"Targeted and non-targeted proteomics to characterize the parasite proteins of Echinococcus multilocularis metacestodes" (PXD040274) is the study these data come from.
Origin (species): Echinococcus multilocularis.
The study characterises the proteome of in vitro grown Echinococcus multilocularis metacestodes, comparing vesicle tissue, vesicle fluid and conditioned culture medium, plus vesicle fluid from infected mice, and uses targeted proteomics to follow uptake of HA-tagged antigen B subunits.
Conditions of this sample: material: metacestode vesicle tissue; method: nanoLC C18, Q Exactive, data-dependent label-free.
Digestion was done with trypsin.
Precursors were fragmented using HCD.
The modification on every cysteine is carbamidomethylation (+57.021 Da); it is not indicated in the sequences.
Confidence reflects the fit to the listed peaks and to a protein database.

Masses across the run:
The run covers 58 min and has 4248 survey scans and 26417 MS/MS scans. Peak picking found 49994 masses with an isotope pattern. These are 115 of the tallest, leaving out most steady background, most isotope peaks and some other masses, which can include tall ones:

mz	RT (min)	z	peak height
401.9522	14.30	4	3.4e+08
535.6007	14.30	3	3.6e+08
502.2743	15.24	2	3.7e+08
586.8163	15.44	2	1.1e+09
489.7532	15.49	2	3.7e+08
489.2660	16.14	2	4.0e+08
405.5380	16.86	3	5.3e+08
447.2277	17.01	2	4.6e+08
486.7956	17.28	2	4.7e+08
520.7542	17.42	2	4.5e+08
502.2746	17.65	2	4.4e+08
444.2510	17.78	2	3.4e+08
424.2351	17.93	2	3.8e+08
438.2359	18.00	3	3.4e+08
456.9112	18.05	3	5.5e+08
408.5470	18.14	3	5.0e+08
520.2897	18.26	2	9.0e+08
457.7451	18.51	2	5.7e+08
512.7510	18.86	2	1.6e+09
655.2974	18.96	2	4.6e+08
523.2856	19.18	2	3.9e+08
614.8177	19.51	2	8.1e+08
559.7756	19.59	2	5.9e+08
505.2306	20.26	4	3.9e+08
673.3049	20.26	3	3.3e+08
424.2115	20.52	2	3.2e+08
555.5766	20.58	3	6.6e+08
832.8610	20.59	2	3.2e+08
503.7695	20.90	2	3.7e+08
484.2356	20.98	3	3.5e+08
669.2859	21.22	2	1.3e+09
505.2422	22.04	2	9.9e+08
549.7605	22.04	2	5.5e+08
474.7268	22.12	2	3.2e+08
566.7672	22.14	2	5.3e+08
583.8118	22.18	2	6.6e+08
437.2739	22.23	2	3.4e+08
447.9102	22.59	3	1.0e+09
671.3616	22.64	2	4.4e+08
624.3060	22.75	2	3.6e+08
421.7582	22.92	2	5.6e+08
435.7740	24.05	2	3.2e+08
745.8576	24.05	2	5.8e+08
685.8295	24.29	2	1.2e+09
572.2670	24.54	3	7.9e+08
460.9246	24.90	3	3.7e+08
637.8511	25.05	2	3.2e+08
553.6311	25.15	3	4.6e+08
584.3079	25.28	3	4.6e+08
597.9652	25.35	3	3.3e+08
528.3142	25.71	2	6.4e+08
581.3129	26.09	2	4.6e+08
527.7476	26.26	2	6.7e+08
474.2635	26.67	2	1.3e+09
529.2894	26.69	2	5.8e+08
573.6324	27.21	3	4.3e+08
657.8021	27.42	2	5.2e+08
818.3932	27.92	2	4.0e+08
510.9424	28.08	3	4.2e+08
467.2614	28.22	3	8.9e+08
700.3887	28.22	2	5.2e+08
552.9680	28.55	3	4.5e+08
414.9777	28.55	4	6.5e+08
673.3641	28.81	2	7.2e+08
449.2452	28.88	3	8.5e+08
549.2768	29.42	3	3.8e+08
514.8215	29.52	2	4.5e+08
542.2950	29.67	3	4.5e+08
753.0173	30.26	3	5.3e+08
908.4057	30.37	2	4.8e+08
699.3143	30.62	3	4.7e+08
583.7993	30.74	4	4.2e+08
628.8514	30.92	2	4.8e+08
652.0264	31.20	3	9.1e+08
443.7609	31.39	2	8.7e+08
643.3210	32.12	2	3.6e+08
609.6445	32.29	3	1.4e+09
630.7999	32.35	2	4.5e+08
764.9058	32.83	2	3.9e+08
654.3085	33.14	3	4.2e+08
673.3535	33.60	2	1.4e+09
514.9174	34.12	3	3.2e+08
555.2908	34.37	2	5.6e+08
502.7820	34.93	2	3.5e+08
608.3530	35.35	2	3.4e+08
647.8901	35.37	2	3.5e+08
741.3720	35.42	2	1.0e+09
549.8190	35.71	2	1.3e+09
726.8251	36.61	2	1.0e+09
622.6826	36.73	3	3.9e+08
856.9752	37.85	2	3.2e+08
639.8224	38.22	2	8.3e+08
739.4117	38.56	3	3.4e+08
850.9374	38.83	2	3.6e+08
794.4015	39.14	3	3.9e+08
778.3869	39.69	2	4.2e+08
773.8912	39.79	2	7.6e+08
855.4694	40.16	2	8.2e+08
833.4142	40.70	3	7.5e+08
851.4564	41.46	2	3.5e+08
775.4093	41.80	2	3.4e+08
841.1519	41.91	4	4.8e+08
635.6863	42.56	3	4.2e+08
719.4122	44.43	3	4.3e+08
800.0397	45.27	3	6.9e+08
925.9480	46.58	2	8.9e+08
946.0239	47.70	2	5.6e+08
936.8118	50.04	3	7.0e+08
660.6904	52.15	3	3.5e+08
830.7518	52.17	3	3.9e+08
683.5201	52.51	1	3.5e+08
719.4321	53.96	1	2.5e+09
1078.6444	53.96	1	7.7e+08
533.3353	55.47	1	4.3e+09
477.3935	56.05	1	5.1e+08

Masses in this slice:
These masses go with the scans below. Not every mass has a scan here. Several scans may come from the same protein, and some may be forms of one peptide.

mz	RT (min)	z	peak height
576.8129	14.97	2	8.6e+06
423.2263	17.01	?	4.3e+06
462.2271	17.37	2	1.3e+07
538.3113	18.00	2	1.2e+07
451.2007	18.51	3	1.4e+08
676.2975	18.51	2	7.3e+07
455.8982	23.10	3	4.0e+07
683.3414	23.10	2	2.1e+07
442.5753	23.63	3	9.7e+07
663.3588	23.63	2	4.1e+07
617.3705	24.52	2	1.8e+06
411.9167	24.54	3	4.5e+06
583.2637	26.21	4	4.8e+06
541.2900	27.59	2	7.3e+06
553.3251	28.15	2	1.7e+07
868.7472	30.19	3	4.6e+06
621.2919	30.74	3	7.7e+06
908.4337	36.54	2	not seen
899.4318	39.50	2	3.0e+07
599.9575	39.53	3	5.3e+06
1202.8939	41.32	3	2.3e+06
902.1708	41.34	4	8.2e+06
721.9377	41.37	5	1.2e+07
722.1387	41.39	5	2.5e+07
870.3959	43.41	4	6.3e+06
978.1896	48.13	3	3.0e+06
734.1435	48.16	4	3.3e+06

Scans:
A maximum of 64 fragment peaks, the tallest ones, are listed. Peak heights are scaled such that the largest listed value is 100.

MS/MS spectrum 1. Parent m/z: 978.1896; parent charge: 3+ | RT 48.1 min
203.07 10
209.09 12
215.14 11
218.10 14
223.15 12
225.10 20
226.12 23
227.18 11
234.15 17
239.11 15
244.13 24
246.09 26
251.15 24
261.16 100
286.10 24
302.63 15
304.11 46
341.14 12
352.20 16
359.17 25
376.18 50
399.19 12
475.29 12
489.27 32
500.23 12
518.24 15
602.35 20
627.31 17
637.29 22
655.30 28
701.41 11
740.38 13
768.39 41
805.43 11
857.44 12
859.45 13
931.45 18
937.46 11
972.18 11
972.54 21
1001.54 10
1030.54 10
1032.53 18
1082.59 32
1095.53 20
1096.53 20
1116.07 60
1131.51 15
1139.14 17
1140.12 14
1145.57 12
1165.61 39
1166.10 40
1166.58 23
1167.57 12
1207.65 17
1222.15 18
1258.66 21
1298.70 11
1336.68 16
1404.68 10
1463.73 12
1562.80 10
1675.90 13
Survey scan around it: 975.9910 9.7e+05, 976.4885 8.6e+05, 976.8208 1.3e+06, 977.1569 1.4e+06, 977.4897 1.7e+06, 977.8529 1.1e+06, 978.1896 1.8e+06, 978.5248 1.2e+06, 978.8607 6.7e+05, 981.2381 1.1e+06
Fragment ions: 261.16 y2 +NK, 376.18 y3 +D, 489.27 y4 +I, 602.35 y5 +L, 701.41 y6 +V, 1404.68 y12, 1082.59 y18++, 1139.14 y19++ +L, 1207.65 y20++ +H, 203.07 b2 +SD, 304.11 b3 +T, 518.24 b5 +LT, 655.30 b6 +H, 768.39 b7 +L, 931.45 b8 +Y, 1145.57 b10 +TL, 1258.66 b11 +I, 1116.07 b19++, 1165.61 b20++ +V, 1222.15 b21++ +L, 244.13 y2-NH3, 286.10 b3-H2O, 399.19 b4-H2O, 500.23 b5-H2O, 637.29 b6-H2O, 627.31 a6, 972.18 precursor-NH3+++, 215.14 internal TL, 223.15 internal HL-CO, 227.18 internal LI, 239.11 internal TH, 251.15 internal HL, 352.20 internal LTH
Proposed sequence: SDTLTHLYTLIIRPDNTFEVLIDNK picked at isotope +1 (0.99)

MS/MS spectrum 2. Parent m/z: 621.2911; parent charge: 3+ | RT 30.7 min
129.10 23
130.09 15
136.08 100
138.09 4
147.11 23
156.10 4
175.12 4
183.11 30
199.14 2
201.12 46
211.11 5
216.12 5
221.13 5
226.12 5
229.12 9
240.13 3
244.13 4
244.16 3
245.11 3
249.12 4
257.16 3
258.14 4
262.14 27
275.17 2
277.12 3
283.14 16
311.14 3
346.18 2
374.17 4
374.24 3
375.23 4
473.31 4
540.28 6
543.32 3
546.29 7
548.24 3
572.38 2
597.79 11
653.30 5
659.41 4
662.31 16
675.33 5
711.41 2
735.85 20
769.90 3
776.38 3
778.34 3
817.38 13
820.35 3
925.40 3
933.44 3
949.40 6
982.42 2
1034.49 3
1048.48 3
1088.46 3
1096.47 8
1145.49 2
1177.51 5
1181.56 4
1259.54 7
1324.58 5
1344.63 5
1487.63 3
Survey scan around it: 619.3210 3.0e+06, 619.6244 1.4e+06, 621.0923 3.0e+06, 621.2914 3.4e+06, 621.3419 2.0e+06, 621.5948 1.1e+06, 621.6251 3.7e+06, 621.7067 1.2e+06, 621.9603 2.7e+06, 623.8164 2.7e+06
Fragment ions: 147.11 y1 +K, 262.14 y2 +D, 375.23 y3 +I, 546.29 y5 +GN, 675.33 y6 +E, 776.38 y7 +T, 540.28 y9++ +RF, 597.79 y10++ +D, 662.31 y11++ +E, 735.85 y12++ +F, 817.38 y13++ +Y, 229.12 b2 +EV, 1487.63 b12, 129.10 y1-H2O, 130.09 y1-NH3, 244.13 y2-H2O, 245.11 y2-NH3, 653.30 y11-H2O++, 211.11 b2-H2O, 374.17 b3-H2O, 201.12 a2, 221.13 internal FT-CO, 249.12 internal FT, 277.12 internal FE, 283.14 internal YF-CO, 311.14 internal YF, 136.08 imm. Y
Proposed sequence: EVYFEDRFTEGNIDK (0.99)

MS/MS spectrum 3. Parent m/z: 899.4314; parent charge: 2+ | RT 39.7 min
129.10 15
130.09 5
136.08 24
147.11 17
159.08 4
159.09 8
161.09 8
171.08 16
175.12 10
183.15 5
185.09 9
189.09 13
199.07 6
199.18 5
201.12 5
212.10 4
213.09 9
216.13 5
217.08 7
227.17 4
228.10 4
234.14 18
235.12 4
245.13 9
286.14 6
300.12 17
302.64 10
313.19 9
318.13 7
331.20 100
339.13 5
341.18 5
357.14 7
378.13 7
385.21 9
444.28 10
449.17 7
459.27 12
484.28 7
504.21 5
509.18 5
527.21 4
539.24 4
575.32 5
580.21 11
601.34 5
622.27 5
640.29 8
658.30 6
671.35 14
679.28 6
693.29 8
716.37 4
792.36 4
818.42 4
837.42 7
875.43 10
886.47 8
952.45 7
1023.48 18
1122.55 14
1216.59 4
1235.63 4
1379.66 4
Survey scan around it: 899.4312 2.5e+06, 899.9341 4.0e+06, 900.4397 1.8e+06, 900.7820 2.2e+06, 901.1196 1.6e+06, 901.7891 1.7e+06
Fragment ions: 147.11 y1 +K, 234.14 y2 +S, 331.20 y3 +P, 444.28 y4 +I, 575.32 y5 +M, 837.42 y7 +FD, 952.45 y8 +D, 1023.48 y9 +A, 1122.55 y10 +V, 1235.63 y11 +L, 189.09 b2 +TS, 318.13 b3 +E, 129.10 y1-H2O, 130.09 y1-NH3, 216.13 y2-H2O, 313.19 y3-H2O, 171.08 b2-H2O, 300.12 b3-H2O, 658.30 b7-H2O, 161.09 a2, 159.08 internal TG, 185.09 internal PS, 199.07 internal SE-H2O, 201.12 internal SL, 217.08 internal SE, 286.14 internal VAD, 378.13 internal DFD, 449.17 internal ADFD
Proposed sequence: TSETGSLVADFDMIPSK (0.99)

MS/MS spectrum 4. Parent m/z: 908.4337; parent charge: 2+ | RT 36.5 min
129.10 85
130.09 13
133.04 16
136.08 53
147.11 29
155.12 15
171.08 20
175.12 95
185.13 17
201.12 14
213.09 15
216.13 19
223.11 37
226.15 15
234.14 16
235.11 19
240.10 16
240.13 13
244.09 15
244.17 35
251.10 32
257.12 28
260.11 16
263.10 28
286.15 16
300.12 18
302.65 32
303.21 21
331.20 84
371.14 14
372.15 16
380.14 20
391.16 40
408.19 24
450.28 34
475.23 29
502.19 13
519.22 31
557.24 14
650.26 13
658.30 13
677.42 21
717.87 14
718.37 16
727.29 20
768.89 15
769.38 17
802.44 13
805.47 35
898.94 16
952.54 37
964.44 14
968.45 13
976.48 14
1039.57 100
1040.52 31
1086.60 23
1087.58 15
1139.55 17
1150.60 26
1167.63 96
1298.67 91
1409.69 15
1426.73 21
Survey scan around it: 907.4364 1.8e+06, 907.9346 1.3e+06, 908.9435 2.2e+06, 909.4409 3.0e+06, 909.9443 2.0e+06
Fragment ions: 147.11 y1 +K, 234.14 y2 +S, 331.20 y3 +P, 968.45 y8, 129.10 y1-H2O, 130.09 y1-NH3, 216.13 y2-H2O, 171.08 b2-H2O, 300.12 b3-H2O, 658.30 b7-H2O
Proposed sequence: TSETGSLVADFDM[Oxidation]IPSK picked at isotope +2 (0.70); other (0.30)

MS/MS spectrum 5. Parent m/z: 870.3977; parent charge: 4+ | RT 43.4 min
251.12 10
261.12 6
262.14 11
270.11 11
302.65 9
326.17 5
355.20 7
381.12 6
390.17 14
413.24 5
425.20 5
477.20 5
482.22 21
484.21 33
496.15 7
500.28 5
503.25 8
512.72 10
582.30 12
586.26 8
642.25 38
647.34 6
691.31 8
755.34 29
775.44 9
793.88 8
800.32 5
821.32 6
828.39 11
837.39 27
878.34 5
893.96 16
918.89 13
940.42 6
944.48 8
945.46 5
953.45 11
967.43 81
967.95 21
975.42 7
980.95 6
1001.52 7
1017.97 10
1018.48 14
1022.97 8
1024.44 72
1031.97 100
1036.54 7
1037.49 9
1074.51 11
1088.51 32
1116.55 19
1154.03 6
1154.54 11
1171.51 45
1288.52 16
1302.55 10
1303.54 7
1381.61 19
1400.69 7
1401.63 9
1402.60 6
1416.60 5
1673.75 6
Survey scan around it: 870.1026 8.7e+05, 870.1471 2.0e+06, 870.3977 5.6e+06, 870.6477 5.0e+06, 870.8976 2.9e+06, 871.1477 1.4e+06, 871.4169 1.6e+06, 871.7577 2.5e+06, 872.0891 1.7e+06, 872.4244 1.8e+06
Fragment ions: 262.14 y2 +DK, 425.20 y3 +Y, 482.22 y4 +G, 642.25 y5 +C, 755.34 y6 +I, 967.43 y8 +PD, 484.21 y8++, 1024.44 y9 +G, 512.72 y9++, 1171.51 y10 +F, 586.26 y10++, 1302.55 y11 +M, 1303.54 y22++, 413.24 b4, 500.28 b5 +S, 647.34 b6 +F, 775.44 b7 +K, 1001.52 b9 +PE, 1116.55 b10 +D, 1400.69 b12 +FH, 793.88 b14++ +GE, 1673.75 b15 +S, 837.39 b15++, 1031.97 b18++ +PYE, 1088.51 b19++ +I, 1154.03 b20++ +M, 828.39 b15-H2O++, 1022.97 b18-H2O++, 261.12 internal PY, 270.11 internal GPD, 326.17 internal PDI, 355.20 internal KPE, 381.12 internal CGY, 390.17 internal PYE, 477.20 internal ESPY, 496.15 internal CGYD, 503.25 internal PYEI, 1154.54 b20++ isotope
Proposed sequence: LLGESFKPEDFHGESPYEIMFGPDICGYDK picked at isotope +1 (0.99)

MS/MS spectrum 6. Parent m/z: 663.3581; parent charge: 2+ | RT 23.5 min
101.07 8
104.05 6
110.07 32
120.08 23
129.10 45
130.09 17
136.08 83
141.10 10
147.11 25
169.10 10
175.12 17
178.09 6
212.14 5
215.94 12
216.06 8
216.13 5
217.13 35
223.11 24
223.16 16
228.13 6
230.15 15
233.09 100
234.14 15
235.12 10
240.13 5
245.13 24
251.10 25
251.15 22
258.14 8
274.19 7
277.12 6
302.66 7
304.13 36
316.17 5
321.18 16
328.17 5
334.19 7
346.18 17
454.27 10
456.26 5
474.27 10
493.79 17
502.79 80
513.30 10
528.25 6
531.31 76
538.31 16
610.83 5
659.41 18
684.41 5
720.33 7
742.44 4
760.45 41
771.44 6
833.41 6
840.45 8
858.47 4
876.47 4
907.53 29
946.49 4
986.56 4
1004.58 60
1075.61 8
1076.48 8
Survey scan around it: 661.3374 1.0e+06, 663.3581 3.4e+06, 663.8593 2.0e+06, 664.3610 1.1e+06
Fragment ions: 147.11 y1 +K, 234.14 y2 +S, 321.18 y3 +S, 531.31 y5 +PL, 659.41 y6 +K, 760.45 y7 +T, 907.53 y8 +F, 454.27 y8++, 1004.58 y9 +P, 502.79 y9++, 1075.61 y10 +A, 538.31 y10++, 251.10 b2 +YS, 129.10 y1-H2O, 130.09 y1-NH3, 216.13 y2-H2O, 513.30 y5-H2O, 742.44 y7-H2O, 986.56 y9-H2O, 493.79 y9-H2O++, 233.09 b2-H2O, 304.13 b3-H2O, 223.11 a2, 141.10 internal AP-CO, 169.10 internal AP, 212.14 internal TK-H2O, 217.13 internal PF-CO, 230.15 internal TK, 245.13 internal PF, 328.17 internal PFT-H2O, 346.18 internal PFT, 474.27 internal PFTK, 684.41 internal PFTKPL, 120.08 imm. F, 136.08 imm. Y
Proposed sequence: YSAPFTKPLSSK (0.99)

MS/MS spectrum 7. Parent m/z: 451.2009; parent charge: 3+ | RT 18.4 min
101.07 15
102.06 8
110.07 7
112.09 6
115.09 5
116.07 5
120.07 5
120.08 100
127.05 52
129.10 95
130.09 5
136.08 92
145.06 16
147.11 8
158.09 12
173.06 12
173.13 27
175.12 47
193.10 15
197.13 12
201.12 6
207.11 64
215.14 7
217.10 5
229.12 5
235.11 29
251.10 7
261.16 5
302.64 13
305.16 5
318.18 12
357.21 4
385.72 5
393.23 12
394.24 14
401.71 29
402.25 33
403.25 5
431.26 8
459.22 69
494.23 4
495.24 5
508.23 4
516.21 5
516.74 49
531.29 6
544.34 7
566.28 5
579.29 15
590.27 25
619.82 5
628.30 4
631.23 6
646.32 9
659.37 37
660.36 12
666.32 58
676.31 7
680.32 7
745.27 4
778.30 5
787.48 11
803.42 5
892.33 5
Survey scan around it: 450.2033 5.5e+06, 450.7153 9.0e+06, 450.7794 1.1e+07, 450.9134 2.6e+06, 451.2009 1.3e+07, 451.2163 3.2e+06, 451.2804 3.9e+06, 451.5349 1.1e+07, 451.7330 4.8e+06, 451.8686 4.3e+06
Fragment ions: 175.12 y1 +R, 402.25 y4 +GGI, 646.32 y6 +ED, 401.71 y7++ +R, 459.22 y8++ +D, 516.74 y9++ +D, 590.27 y10++ +F, 173.06 b2 +GD, 158.09 y1-NH3, 628.30 y6-H2O, 508.23 y9-NH3++, 145.06 a2, 516.21 internal DDRE, 102.06 imm. E, 112.09 imm. R-NH3, 120.08 imm. F
Proposed sequence: GDFDDREDGGIR (0.99)

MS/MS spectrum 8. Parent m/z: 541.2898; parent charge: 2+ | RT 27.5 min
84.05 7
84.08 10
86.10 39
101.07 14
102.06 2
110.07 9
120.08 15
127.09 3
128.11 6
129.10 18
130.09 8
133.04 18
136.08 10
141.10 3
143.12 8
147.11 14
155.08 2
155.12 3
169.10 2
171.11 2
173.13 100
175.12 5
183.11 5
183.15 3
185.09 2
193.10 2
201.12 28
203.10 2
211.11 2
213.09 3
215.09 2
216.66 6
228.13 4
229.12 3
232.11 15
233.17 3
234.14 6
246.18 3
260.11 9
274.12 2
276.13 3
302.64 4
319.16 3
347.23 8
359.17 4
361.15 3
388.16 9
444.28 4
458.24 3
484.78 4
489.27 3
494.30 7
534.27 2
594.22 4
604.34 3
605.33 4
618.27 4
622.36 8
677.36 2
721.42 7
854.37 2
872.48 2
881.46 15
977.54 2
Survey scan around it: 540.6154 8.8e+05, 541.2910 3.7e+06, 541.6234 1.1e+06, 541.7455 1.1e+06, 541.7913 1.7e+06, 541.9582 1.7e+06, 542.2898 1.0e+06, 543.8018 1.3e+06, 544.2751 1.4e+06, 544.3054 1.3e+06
Fragment ions: 147.11 y1 +K, 246.18 y2 +V, 347.23 y3 +T, 494.30 y4 +F, 622.36 y5 +Q, 721.42 y6 +V, 881.46 y7 +C, 201.12 b2 +TV, 361.15 b3 +C, 129.10 y1-H2O, 130.09 y1-NH3, 604.34 y5-H2O, 605.33 y5-NH3, 183.11 b2-H2O, 173.13 a2, 228.13 internal VQ, 232.11 internal VC-CO, 260.11 internal VC, 276.13 internal QF, 359.17 internal VCV, 388.16 internal CVQ, 84.05 imm. Q-NH3, 84.08 imm. K-NH3, 101.07 imm. Q, 120.08 imm. F, 133.04 imm. C(cam)
Proposed sequence: TVCVQFTVK (0.99)

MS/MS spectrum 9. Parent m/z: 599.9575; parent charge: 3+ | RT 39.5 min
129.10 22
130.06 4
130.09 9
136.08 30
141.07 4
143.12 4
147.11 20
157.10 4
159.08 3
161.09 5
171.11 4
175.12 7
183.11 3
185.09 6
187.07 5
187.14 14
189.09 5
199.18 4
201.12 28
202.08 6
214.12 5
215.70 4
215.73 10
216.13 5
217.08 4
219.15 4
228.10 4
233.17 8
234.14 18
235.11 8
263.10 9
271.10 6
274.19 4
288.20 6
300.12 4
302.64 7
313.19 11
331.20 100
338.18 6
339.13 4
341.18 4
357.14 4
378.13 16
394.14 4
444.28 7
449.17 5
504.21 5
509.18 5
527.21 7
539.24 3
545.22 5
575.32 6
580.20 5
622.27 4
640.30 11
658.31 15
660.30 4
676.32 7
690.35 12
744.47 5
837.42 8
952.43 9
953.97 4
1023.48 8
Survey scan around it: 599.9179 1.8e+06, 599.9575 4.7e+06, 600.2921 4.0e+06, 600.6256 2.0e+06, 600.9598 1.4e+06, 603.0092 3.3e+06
The same neutral mass as scan 3, at another charge and at about the same time. Recurring here: that scan's y1, y2, y3, y4, y5, y7, y8 and y9.
Fragment ions: 147.11 y1 +K, 234.14 y2 +S, 331.20 y3 +P, 444.28 y4 +I, 575.32 y5 +M, 690.35 y6 +D, 837.42 y7 +F, 952.43 y8 +D, 1023.48 y9 +A, 189.09 b2 +TS, 676.32 b7, 129.10 y1-H2O, 130.09 y1-NH3, 216.13 y2-H2O, 313.19 y3-H2O, 157.10 y3-H2O++, 300.12 b3-H2O, 545.22 b6-H2O, 658.31 b7-H2O, 161.09 a2, 141.07 internal TG-H2O, 143.12 internal VA-CO, 159.08 internal TG, 171.11 internal VA, 183.11 internal SL-H2O, 185.09 internal PS, 187.07 internal AD, 201.12 internal SL, 217.08 internal SE, 235.11 internal DF-CO, 263.10 internal DF, 378.13 internal DFD, 394.14 internal FDM, 449.17 internal ADFD
Proposed sequence: TSETGSLVADFDMIPSK (0.99)

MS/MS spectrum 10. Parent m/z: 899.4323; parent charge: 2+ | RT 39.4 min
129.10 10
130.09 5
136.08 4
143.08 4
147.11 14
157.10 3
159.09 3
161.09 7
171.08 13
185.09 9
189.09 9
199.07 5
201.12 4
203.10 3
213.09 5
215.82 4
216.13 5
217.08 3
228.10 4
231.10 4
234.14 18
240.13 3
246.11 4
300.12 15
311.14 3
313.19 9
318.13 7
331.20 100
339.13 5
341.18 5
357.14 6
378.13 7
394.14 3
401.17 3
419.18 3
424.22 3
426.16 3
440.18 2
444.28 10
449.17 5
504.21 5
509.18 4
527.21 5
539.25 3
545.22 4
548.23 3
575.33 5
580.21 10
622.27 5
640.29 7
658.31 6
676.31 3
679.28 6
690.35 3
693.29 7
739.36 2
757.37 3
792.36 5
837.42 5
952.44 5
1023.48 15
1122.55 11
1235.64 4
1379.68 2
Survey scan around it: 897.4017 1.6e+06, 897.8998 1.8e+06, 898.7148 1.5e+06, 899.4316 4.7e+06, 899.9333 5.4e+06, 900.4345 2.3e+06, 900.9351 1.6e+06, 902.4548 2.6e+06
Same neutral mass as scan 9, in a different charge state and at about the same time. The peaks in common include scan 9's y2, y3, y4, y5, y6, y7, y8 and y9.
Fragment ions: 147.11 y1 +K, 234.14 y2 +S, 331.20 y3 +P, 444.28 y4 +I, 575.33 y5 +M, 690.35 y6 +D, 837.42 y7 +F, 952.44 y8 +D, 1023.48 y9 +A, 1122.55 y10 +V, 1235.64 y11 +L, 1379.68 y13 +GS, 189.09 b2 +TS, 318.13 b3 +E, 419.18 b4 +T, 676.31 b7 +GSL, 129.10 y1-H2O, 130.09 y1-NH3, 216.13 y2-H2O, 313.19 y3-H2O, 171.08 b2-H2O, 300.12 b3-H2O, 401.17 b4-H2O, 545.22 b6-H2O, 658.31 b7-H2O, 757.37 b8-H2O, 161.09 a2, 157.10 internal PS-CO, 185.09 internal PS, 199.07 internal SE-H2O, 201.12 internal SL, 203.10 internal ET-CO, 213.09 internal ET-H2O, 217.08 internal SE, 228.10 internal TGS-H2O, 231.10 internal ET, 246.11 internal TGS, 378.13 internal DFD, 394.14 internal FDM, 449.17 internal ADFD
Proposed sequence: TSETGSLVADFDMIPSK (0.99)

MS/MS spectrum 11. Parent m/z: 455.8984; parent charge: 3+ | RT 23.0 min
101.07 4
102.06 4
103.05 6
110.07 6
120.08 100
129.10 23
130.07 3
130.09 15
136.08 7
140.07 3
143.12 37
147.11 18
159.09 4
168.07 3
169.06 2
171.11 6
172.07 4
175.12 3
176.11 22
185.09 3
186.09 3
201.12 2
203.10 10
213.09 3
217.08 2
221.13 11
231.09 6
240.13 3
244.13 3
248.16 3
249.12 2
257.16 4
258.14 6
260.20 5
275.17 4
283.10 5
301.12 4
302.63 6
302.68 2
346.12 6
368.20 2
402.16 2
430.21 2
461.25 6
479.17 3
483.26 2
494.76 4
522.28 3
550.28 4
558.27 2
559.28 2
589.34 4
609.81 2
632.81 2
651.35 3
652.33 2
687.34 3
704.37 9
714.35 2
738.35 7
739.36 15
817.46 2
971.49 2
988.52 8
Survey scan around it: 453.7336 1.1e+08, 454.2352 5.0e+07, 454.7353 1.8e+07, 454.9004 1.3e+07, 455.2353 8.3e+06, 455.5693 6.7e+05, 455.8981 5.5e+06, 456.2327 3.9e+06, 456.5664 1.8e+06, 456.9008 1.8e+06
Fragment ions: 147.11 y1 +K, 275.17 y2 +Q, 461.25 y3 +W, 589.34 y4 +K, 704.37 y5 +D, 817.46 y6 +I, 988.52 y8 +GN, 494.76 y8++, 609.81 y10++ +TE, 249.12 b2 +FT, 129.10 y1-H2O, 130.09 y1-NH3, 257.16 y2-H2O, 258.14 y2-NH3, 687.34 y5-NH3, 971.49 y8-NH3, 550.28 y9-H2O++, 221.13 a2, 172.07 internal GN, 244.13 internal DK, 283.10 internal EGN-H2O, 301.12 internal EGN, 402.16 internal TEGN, 430.21 internal DKW, 558.27 internal DKWQ, 101.07 imm. Q, 102.06 imm. E, 120.08 imm. F, 159.09 imm. W
Proposed sequence: FTEGNIDKWQK (0.99)

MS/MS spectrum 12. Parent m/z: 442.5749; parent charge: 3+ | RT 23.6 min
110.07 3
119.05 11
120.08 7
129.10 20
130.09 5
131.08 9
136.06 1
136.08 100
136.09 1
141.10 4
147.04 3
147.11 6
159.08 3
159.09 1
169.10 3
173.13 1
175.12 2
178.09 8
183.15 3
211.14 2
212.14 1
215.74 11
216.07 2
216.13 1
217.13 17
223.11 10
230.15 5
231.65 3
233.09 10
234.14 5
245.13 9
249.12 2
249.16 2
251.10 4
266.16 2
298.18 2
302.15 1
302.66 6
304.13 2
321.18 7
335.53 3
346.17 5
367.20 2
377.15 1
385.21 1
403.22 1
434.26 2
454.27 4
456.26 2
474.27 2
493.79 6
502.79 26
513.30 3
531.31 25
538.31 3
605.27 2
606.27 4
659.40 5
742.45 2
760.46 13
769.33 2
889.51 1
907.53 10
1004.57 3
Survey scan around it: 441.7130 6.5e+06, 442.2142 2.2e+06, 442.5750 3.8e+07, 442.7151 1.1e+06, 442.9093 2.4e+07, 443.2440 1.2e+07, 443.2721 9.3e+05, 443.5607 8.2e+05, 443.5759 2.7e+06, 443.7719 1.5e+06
The same neutral mass as scan 6, at another charge and at about the same time. Recurring here: scan 6's y3, y5, y7, y8, y8++, y9, y9++ and y10++.
Fragment ions: 147.11 y1 +K, 234.14 y2 +S, 321.18 y3 +S, 434.26 y4 +L, 531.31 y5 +P, 266.16 y5++, 760.46 y7 +TK, 907.53 y8 +F, 454.27 y8++, 1004.57 y9 +P, 502.79 y9++, 335.53 y9+++, 538.31 y10++ +A, 251.10 b2 +YS, 129.10 y1-H2O, 130.09 y1-NH3, 216.13 y2-H2O, 513.30 y5-H2O, 742.45 y7-H2O, 889.51 y8-H2O, 493.79 y9-H2O++, 233.09 b2-H2O, 304.13 b3-H2O, 223.11 a2, 131.08 internal SA-CO, 141.10 internal AP-CO, 159.08 internal SA, 169.10 internal AP, 183.15 internal PL-CO, 211.14 internal PL, 212.14 internal TK-H2O, 217.13 internal PF-CO, 230.15 internal TK, 245.13 internal PF, 249.12 internal FT, 298.18 internal PLS, 346.17 internal PFT, 385.21 internal PLSS, 474.27 internal PFTK, 120.08 imm. F, 136.08 imm. Y
Proposed sequence: YSAPFTKPLSSK (0.99)

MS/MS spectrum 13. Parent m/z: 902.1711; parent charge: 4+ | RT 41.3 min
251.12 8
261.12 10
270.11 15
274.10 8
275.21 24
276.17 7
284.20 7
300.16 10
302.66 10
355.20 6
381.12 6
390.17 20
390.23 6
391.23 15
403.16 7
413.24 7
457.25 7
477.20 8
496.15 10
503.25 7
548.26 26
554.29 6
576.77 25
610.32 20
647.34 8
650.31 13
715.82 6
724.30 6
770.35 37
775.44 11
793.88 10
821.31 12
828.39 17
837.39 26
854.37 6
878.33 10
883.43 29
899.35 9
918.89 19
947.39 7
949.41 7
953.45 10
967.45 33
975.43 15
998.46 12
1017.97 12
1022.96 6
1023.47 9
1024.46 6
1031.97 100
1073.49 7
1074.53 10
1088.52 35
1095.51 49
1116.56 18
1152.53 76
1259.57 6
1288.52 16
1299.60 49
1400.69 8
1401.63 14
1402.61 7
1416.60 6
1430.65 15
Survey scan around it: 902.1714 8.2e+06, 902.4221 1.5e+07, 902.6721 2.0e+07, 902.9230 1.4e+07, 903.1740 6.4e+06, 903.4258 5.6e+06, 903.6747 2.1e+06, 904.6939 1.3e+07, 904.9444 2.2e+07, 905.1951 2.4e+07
Fragment ions: 275.21 y2 +KK, 390.23 y3 +D, 610.32 y5 +GY, 770.35 y6 +C, 883.43 y7 +I, 998.46 y8 +D, 1095.51 y9 +P, 548.26 y9++, 1152.53 y10 +G, 576.77 y10++, 1299.60 y11 +F, 650.31 y11++, 1430.65 y12 +M, 284.20 b3 +LLG, 413.24 b4 +E, 647.34 b6 +SF, 775.44 b7 +K, 1116.56 b10 +PED, 1400.69 b12 +FH, 793.88 b14++ +GE, 837.39 b15++ +S, 967.45 b17++ +PY, 1031.97 b18++ +E, 1088.52 b19++ +I, 828.39 b15-H2O++, 1022.96 b18-H2O++, 261.12 internal PY, 270.11 internal GPD, 274.10 internal GES, 276.17 internal FK, 300.16 internal LGE, 355.20 internal KPE, 381.12 internal CGY, 390.17 internal PYE, 477.20 internal ESPY, 496.15 internal CGYD
Proposed sequence: LLGESFKPEDFHGESPYEIMFGPDICGYDKK (0.99)

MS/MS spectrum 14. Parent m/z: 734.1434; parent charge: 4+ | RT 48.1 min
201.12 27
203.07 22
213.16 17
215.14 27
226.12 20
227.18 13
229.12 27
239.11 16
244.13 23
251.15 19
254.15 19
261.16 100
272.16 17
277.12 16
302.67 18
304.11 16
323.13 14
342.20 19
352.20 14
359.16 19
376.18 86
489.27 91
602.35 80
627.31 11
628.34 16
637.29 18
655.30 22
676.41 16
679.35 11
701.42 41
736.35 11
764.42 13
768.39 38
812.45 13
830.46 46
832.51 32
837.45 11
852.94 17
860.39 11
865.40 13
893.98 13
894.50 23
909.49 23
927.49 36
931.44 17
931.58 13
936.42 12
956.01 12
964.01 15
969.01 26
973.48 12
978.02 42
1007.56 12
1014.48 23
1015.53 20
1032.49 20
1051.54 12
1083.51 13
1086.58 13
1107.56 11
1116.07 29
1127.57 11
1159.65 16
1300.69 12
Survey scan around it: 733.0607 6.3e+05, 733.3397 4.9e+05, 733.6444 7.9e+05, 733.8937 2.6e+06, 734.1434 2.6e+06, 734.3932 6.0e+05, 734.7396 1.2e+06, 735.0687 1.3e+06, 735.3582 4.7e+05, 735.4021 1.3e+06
Fragment ions: 261.16 y2 +NK, 376.18 y3 +D, 489.27 y4 +I, 602.35 y5 +L, 701.42 y6 +V, 830.46 y7 +E, 837.45 y14++, 893.98 y15++ +I, 203.07 b2 +SD, 304.11 b3 +T, 655.30 b6 +LTH, 768.39 b7 +L, 1032.49 b9 +YT, 764.42 b13++, 927.49 b16++ +PDN, 978.02 b17++ +T, 1051.54 b18++ +F, 1116.07 b19++ +E, 244.13 y2-NH3, 359.16 y3-NH3, 812.45 y7-H2O, 637.29 b6-H2O, 1014.48 b9-H2O, 1127.57 b10-H2O, 969.01 b17-H2O++, 1107.56 b19-NH3++, 627.31 a6, 201.12 internal EV-CO, 213.16 internal VL, 215.14 internal TL, 227.18 internal LI, 229.12 internal EV, 239.11 internal TH, 251.15 internal HL, 277.12 internal FE, 342.20 internal EVL, 352.20 internal LTH
Proposed sequence: SDTLTHLYTLIIRPDNTFEVLIDNK picked at isotope +2 (0.99)

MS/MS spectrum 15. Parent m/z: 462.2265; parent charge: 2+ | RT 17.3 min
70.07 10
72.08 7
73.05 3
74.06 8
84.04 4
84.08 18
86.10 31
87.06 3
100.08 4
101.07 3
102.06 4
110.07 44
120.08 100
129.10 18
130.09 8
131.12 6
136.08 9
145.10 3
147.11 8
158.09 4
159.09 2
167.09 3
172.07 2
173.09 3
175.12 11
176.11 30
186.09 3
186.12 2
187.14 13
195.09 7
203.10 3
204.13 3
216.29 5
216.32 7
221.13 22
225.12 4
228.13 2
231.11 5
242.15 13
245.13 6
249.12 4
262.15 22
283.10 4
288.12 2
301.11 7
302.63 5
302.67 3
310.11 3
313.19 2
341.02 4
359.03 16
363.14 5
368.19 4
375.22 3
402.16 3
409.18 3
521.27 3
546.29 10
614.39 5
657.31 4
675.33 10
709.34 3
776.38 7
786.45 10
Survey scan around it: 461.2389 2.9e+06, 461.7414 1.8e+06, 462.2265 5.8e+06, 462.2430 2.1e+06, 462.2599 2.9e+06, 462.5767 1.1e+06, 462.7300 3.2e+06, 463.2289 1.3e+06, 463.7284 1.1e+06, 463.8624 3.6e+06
Compared with scan 11, the neutral mass is about 442.23 Da lighter. The peaks in common include that scan's b2 and y1. Shifted by that mass: that scan's y6 to 375.22 (y3 here), y8 to 546.29 (y5 here).
Fragment ions: 147.11 y1 +K, 375.22 y3 +ID, 546.29 y5 +GN, 675.33 y6 +E, 776.38 y7 +T, 249.12 b2 +FT, 129.10 y1-H2O, 130.09 y1-NH3, 657.31 y6-H2O, 231.11 b2-H2O, 221.13 a2, 283.10 internal EGN-H2O, 301.11 internal EGN, 74.06 imm. T, 84.04 imm. E-H2O, 84.08 imm. K-NH3, 86.10 imm. L/I, 87.06 imm. N, 102.06 imm. E, 120.08 imm. F
Proposed sequence: FTEGNIDK (0.99)

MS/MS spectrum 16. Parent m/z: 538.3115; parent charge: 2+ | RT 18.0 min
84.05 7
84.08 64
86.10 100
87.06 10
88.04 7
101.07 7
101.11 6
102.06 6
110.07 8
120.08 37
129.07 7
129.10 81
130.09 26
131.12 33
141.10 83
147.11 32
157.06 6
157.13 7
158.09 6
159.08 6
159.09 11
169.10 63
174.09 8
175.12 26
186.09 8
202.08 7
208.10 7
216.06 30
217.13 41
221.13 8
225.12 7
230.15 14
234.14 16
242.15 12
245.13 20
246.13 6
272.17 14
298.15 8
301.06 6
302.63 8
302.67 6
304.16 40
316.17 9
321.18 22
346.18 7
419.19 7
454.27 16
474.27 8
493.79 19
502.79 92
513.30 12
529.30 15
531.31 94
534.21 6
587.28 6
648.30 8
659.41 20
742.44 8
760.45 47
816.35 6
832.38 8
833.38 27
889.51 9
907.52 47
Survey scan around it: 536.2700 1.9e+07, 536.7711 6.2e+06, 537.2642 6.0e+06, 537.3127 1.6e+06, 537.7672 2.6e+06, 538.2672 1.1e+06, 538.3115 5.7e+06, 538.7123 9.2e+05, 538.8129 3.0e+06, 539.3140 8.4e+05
Against scan 6, this peptide measures about 250.09 Da lighter. Shared peaks include scan 6's y2, y3, y5, y6, y7, y8, y8++ and y9++.
Fragment ions: 147.11 y1 +K, 234.14 y2 +S, 321.18 y3 +S, 531.31 y5 +PL, 659.41 y6 +K, 760.45 y7 +T, 907.52 y8 +F, 454.27 y8++, 502.79 y9++ +P, 169.10 b2 +AP, 316.17 b3 +F, 129.10 y1-H2O, 130.09 y1-NH3, 513.30 y5-H2O, 889.51 y8-H2O, 493.79 y9-H2O++, 298.15 b3-H2O, 141.10 a2, 529.30 precursor-H2O++, 217.13 internal PF-CO, 230.15 internal TK, 245.13 internal PF, 346.18 internal PFT, 474.27 internal PFTK, 84.08 imm. K-NH3, 86.10 imm. L/I, 101.11 imm. K, 120.08 imm. F
Proposed sequence: APFTKPLSSK (0.99)

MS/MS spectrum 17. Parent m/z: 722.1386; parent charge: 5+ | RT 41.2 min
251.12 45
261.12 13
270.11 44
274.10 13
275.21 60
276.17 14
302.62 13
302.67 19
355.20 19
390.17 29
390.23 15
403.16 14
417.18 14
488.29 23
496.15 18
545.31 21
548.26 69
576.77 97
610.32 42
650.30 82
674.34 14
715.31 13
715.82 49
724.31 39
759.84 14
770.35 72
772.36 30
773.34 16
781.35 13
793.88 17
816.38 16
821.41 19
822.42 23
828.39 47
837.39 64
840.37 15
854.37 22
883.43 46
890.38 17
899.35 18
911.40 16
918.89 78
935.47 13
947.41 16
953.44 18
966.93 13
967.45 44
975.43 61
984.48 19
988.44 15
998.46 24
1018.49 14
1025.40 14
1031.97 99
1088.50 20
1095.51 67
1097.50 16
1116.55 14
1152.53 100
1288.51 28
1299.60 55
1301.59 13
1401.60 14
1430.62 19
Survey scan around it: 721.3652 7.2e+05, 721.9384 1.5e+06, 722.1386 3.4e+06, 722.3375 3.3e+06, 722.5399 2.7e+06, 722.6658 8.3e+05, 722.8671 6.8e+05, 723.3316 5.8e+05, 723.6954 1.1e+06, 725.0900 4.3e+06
Fragment ions: 275.21 y2 +KK, 390.23 y3 +D, 610.32 y5 +GY, 770.35 y6 +C, 883.43 y7 +I, 998.46 y8 +D, 1095.51 y9 +P, 548.26 y9++, 1152.53 y10 +G, 576.77 y10++, 1299.60 y11 +F, 650.30 y11++, 1430.62 y12 +M, 715.82 y12++, 772.36 y13++ +I, 966.93 y16++ +PYE, 1116.55 b10, 793.88 b14++, 837.39 b15++ +S, 967.45 b17++ +PY, 1031.97 b18++ +E, 1088.50 b19++ +I, 828.39 b15-H2O++, 261.12 internal PY, 270.11 internal GPD, 274.10 internal GES, 276.17 internal FK, 355.20 internal KPE, 390.17 internal PYE, 417.18 internal FGPD, 496.15 internal CGYD
Proposed sequence: LLGESFKPEDFHGESPYEIMFGPDICGYDKK picked at isotope +1 (0.99)

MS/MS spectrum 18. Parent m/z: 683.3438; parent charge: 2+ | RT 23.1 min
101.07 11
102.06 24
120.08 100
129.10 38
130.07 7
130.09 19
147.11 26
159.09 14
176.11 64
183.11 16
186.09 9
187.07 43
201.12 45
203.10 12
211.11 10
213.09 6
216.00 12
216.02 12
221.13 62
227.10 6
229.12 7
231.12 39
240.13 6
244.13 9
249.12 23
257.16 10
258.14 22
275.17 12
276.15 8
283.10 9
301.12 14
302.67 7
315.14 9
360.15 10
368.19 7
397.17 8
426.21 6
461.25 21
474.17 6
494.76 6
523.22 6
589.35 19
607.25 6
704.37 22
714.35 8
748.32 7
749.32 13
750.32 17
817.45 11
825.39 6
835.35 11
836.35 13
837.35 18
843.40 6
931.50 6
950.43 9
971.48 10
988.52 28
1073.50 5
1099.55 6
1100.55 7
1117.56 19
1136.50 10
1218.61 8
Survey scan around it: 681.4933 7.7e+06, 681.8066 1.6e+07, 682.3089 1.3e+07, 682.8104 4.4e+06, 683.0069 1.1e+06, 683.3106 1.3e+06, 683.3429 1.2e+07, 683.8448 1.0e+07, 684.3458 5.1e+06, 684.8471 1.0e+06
Same neutral mass as scan 11, in a different charge state and at about the same time. Shared peaks include scan 11's y1, y2, y3, y4, y5, y6, y8 and y8++.
Fragment ions: 147.11 y1 +K, 275.17 y2 +Q, 461.25 y3 +W, 589.35 y4 +K, 704.37 y5 +D, 817.45 y6 +I, 931.50 y7 +N, 988.52 y8 +G, 494.76 y8++, 1117.56 y9 +E, 1218.61 y10 +T, 249.12 b2 +FT, 129.10 y1-H2O, 130.09 y1-NH3, 257.16 y2-H2O, 258.14 y2-NH3, 971.48 y8-NH3, 1099.55 y9-H2O, 1100.55 y9-NH3, 231.12 b2-H2O, 360.15 b3-H2O, 1073.50 b9-H2O, 221.13 a2, 187.07 internal EG, 201.12 internal ID-CO, 229.12 internal ID, 244.13 internal DK, 283.10 internal EGN-H2O, 301.12 internal EGN, 315.14 internal WQ, 101.07 imm. Q, 102.06 imm. E, 120.08 imm. F, 159.09 imm. W
Proposed sequence: FTEGNIDKWQK (0.99)

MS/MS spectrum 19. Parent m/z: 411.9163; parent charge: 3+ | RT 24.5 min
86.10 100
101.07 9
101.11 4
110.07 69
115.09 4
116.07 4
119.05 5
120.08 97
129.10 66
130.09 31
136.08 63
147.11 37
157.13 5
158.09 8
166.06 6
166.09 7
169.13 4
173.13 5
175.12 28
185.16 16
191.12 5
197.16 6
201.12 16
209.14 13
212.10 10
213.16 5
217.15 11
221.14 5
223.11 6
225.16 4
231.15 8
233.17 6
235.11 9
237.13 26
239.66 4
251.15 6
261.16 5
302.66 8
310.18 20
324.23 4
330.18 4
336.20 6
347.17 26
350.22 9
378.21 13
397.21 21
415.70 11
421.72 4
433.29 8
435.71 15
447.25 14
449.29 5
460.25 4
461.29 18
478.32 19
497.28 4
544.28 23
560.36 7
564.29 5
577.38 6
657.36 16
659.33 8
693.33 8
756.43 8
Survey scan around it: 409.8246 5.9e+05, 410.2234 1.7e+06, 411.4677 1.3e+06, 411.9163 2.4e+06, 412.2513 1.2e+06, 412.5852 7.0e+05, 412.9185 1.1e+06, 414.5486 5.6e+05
Fragment ions: 147.11 y1 +K, 310.18 y2 +Y, 397.21 y3 +S, 544.28 y4 +F, 657.36 y5 +I, 756.43 y6 +V, 447.25 y7++ +H, 478.32 b4, 239.66 b4++, 577.38 b5 +V, 129.10 y1-H2O, 130.09 y1-NH3, 225.16 b2-NH3, 324.23 b3-NH3, 461.29 b4-NH3, 231.15 b4-NH3++, 560.36 b5-NH3, 101.11 a1, 185.16 internal IV-CO, 209.14 internal VH-CO, 213.16 internal IV, 233.17 internal IF-CO, 235.11 internal FS, 237.13 internal VH, 261.16 internal IF, 336.20 internal VHV, 350.22 internal IVH, 449.29 internal IVHV, 497.28 internal HVIF, 86.10 imm. L/I, 110.07 imm. H, 120.08 imm. F, 136.08 imm. Y
Proposed sequence: KIVHVIFSYK (0.99)

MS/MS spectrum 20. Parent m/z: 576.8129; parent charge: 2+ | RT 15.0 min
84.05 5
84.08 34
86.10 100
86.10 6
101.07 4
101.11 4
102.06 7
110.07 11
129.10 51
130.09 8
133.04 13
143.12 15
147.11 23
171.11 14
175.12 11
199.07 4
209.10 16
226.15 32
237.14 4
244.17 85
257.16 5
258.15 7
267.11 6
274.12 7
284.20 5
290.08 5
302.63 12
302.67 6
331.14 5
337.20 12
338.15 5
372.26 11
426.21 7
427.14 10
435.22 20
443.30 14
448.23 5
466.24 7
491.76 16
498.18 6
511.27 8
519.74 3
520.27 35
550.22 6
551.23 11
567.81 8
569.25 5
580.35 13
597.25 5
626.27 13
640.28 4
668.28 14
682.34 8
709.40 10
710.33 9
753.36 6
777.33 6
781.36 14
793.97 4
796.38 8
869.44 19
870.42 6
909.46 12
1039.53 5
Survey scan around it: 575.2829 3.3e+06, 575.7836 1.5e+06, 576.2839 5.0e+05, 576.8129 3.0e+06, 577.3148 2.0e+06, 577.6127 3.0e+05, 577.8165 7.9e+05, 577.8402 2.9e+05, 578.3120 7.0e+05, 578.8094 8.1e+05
Fragment ions: 147.11 y1 +K, 244.17 y2 +P, 372.26 y3 +K, 443.30 y4 +A, 580.35 y5 +H, 709.40 y6 +E, 869.44 y7 +C, 435.22 y7++, 491.76 y8++ +L, 1039.53 y9 +G, 520.27 y9++, 171.11 b2 +LG, 284.20 b3 +L, 710.33 b6 +CEH, 781.36 b7 +A, 909.46 b8 +K, 129.10 y1-H2O, 130.09 y1-NH3, 226.15 y2-H2O, 511.27 y9-H2O++, 426.21 b4-H2O, 143.12 a2, 682.34 a6, 567.81 precursor-H2O++, 209.10 internal HA, 267.11 internal EH, 290.08 internal CE, 331.14 internal GLC, 337.20 internal HAK, 338.15 internal EHA, 427.14 internal CEH, 466.24 internal EHAK, 84.05 imm. E-H2O, 84.08 imm. K-NH3, 86.10 imm. L/I, 101.11 imm. K, 102.06 imm. E, 110.07 imm. H, 133.04 imm. C(cam)
Proposed sequence: LGLCEHAKPK (0.99)

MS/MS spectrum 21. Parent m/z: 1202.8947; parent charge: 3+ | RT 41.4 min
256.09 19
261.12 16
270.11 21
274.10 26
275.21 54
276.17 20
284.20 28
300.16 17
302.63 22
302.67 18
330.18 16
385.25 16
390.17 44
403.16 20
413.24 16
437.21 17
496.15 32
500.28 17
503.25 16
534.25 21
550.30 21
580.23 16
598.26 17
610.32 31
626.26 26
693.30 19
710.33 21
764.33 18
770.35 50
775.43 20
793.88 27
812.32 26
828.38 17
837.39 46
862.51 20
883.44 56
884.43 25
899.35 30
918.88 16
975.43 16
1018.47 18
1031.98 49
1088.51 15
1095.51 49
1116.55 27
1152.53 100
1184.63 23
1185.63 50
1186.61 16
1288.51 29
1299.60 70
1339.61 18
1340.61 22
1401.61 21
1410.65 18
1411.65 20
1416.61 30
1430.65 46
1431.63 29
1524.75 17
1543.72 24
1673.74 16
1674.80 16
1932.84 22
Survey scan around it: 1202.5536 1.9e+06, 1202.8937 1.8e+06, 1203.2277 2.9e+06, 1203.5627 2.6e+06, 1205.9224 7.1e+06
Fragment ions: 275.21 y2 +KK, 610.32 y5 +GYD, 770.35 y6 +C, 883.44 y7 +I, 1095.51 y9 +PD, 1152.53 y10 +G, 1299.60 y11 +F, 1430.65 y12 +M, 1543.72 y13 +I, 284.20 b3 +LLG, 413.24 b4 +E, 500.28 b5 +S, 775.43 b7 +FK, 1116.55 b10 +PED, 793.88 b14++, 837.39 b15++ +S, 1031.98 b18++ +PYE, 1088.51 b19++ +I, 828.38 b15-H2O++, 385.25 a4, 256.09 internal GES-H2O, 261.12 internal PY, 270.11 internal GPD, 274.10 internal GES, 276.17 internal FK, 300.16 internal LGE, 390.17 internal PYE, 496.15 internal CGYD, 503.25 internal PYEI, 626.26 internal PEDFH
Proposed sequence: LLGESFKPEDFHGESPYEIMFGPDICGYDKK picked at isotope +1 (0.99)

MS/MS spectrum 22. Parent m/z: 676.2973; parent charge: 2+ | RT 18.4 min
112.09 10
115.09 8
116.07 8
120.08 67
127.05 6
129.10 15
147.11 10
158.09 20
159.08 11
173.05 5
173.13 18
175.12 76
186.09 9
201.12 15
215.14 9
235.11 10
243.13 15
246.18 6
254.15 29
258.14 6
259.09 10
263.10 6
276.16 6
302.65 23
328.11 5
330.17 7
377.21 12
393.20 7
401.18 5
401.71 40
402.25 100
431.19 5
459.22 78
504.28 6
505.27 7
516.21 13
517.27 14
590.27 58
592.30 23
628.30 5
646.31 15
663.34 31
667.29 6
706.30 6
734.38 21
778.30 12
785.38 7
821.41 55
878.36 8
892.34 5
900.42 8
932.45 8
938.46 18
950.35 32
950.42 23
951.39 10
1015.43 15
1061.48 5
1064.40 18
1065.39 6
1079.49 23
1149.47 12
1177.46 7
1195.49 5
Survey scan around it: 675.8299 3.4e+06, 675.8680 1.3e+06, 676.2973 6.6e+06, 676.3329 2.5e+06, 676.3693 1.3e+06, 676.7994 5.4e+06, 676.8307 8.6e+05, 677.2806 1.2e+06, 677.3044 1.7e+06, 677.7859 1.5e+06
Same neutral mass as scan 7, in a different charge state and at about the same time. The peaks in common include that scan's b2, y1, y4, y6, y7++, y8++ and y10++.
Fragment ions: 175.12 y1 +R, 402.25 y4 +GGI, 517.27 y5 +D, 646.31 y6 +E, 401.71 y7++ +R, 459.22 y8++ +D, 590.27 y10++ +FD, 173.05 b2 +GD, 950.35 b8, 1177.46 b11 +GGI, 158.09 y1-NH3, 628.30 y6-H2O, 785.38 y7-NH3, 393.20 y7-NH3++, 900.42 y8-NH3, 1015.43 y9-NH3, 1149.47 a11, 667.29 precursor-H2O++, 235.11 internal DF-CO, 263.10 internal DF, 516.21 internal DDRE, 112.09 imm. R-NH3, 120.08 imm. F
Proposed sequence: GDFDDREDGGIR (0.99)

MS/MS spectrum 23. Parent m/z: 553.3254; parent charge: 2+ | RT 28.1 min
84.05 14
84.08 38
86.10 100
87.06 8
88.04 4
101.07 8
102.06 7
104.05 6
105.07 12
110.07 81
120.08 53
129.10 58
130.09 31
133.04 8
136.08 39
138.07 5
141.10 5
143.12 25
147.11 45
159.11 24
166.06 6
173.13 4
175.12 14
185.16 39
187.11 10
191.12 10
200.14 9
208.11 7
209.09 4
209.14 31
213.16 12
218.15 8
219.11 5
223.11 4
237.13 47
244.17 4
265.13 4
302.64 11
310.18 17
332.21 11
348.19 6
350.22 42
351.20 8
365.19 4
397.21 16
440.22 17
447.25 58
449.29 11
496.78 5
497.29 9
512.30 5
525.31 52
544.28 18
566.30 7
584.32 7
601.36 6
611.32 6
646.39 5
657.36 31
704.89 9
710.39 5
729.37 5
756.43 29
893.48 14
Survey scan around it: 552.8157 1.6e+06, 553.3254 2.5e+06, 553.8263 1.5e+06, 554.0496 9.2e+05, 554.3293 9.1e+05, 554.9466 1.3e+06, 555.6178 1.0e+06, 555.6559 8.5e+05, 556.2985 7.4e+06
Against scan 19, this peptide measures about 128.09 Da lighter. Shared peaks include scan 19's y1, y2, y3, y4, y5, y6 and y7++. Shifted by that mass: that scan's b4 to 350.22 (b3 here), b5 to 449.29 (b4 here).
Fragment ions: 147.11 y1 +K, 310.18 y2 +Y, 397.21 y3 +S, 544.28 y4 +F, 657.36 y5 +I, 756.43 y6 +V, 893.48 y7 +H, 447.25 y7++, 496.78 y8++ +V, 213.16 b2 +IV, 350.22 b3 +H, 449.29 b4 +V, 129.10 y1-H2O, 130.09 y1-NH3, 332.21 b3-H2O, 185.16 a2, 209.14 internal VH-CO, 237.13 internal VH, 348.19 internal IFS, 497.29 internal HVIF, 84.08 imm. K-NH3, 86.10 imm. L/I, 110.07 imm. H, 120.08 imm. F, 136.08 imm. Y
Proposed sequence: IVHVIFSYK (0.99)

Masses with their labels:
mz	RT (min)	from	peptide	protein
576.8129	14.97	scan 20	LGLCEHAKPK	Calreticulin (A0A068YA41)
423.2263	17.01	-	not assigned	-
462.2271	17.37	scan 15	FTEGNIDK	Calreticulin (A0A068YA41)
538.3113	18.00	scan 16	APFTKPLSSK	Calreticulin (A0A068YA41)
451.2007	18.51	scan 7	GDFDDREDGGIR	Calreticulin (A0A068YA41)
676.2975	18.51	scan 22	GDFDDREDGGIR	Calreticulin (A0A068YA41)
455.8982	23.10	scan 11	FTEGNIDKWQK	Calreticulin (A0A068YA41)
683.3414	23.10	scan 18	FTEGNIDKWQK	Calreticulin (A0A068YA41)
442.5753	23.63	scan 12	YSAPFTKPLSSK	Calreticulin (A0A068YA41)
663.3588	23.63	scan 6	YSAPFTKPLSSK	Calreticulin (A0A068YA41)
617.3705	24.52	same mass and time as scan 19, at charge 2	KIVHVIFSYK	Calreticulin (A0A068YA41)
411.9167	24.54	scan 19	KIVHVIFSYK	Calreticulin (A0A068YA41)
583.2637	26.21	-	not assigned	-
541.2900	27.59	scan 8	TVCVQFTVK	Calreticulin (A0A068YA41)
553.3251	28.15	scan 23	IVHVIFSYK	Calreticulin (A0A068YA41)
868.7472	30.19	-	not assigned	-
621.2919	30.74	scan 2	EVYFEDRFTEGNIDK	Calreticulin (A0A068YA41)
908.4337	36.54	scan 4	TSETGSLVADFDM[Oxidation]IPSK picked at isotope +2 (uncertain)	Calreticulin (A0A068YA41), if the peptide is right
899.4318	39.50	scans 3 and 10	TSETGSLVADFDMIPSK	Calreticulin (A0A068YA41)
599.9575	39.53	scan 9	TSETGSLVADFDMIPSK	Calreticulin (A0A068YA41)
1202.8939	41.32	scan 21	LLGESFKPEDFHGESPYEIMFGPDICGYDKK picked at isotope +1	Calreticulin (A0A068YA41)
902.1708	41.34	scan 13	LLGESFKPEDFHGESPYEIMFGPDICGYDKK	Calreticulin (A0A068YA41)
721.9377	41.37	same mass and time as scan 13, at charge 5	LLGESFKPEDFHGESPYEIMFGPDICGYDKK	Calreticulin (A0A068YA41)
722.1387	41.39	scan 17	LLGESFKPEDFHGESPYEIMFGPDICGYDKK picked at isotope +1	Calreticulin (A0A068YA41)
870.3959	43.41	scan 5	LLGESFKPEDFHGESPYEIMFGPDICGYDK picked at isotope +1	Calreticulin (A0A068YA41)
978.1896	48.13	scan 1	SDTLTHLYTLIIRPDNTFEVLIDNK picked at isotope +1	Calreticulin (A0A068YA41)
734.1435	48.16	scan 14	SDTLTHLYTLIIRPDNTFEVLIDNK picked at isotope +2	Calreticulin (A0A068YA41)

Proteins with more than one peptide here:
- Scans 1, 2, 3, 5, 6, 7, 8, 9, 10, 11, 12, 13, 14, 15, 16, 17, 18, 19, 20, 21, 22 and 23: 14 peptides of Calreticulin (A0A068YA41). These scans cover residues 19-36, 44-65, 75-86, 89-97, 111-150 and 164-205 of its 395 residues. Scan 4 may belong here too.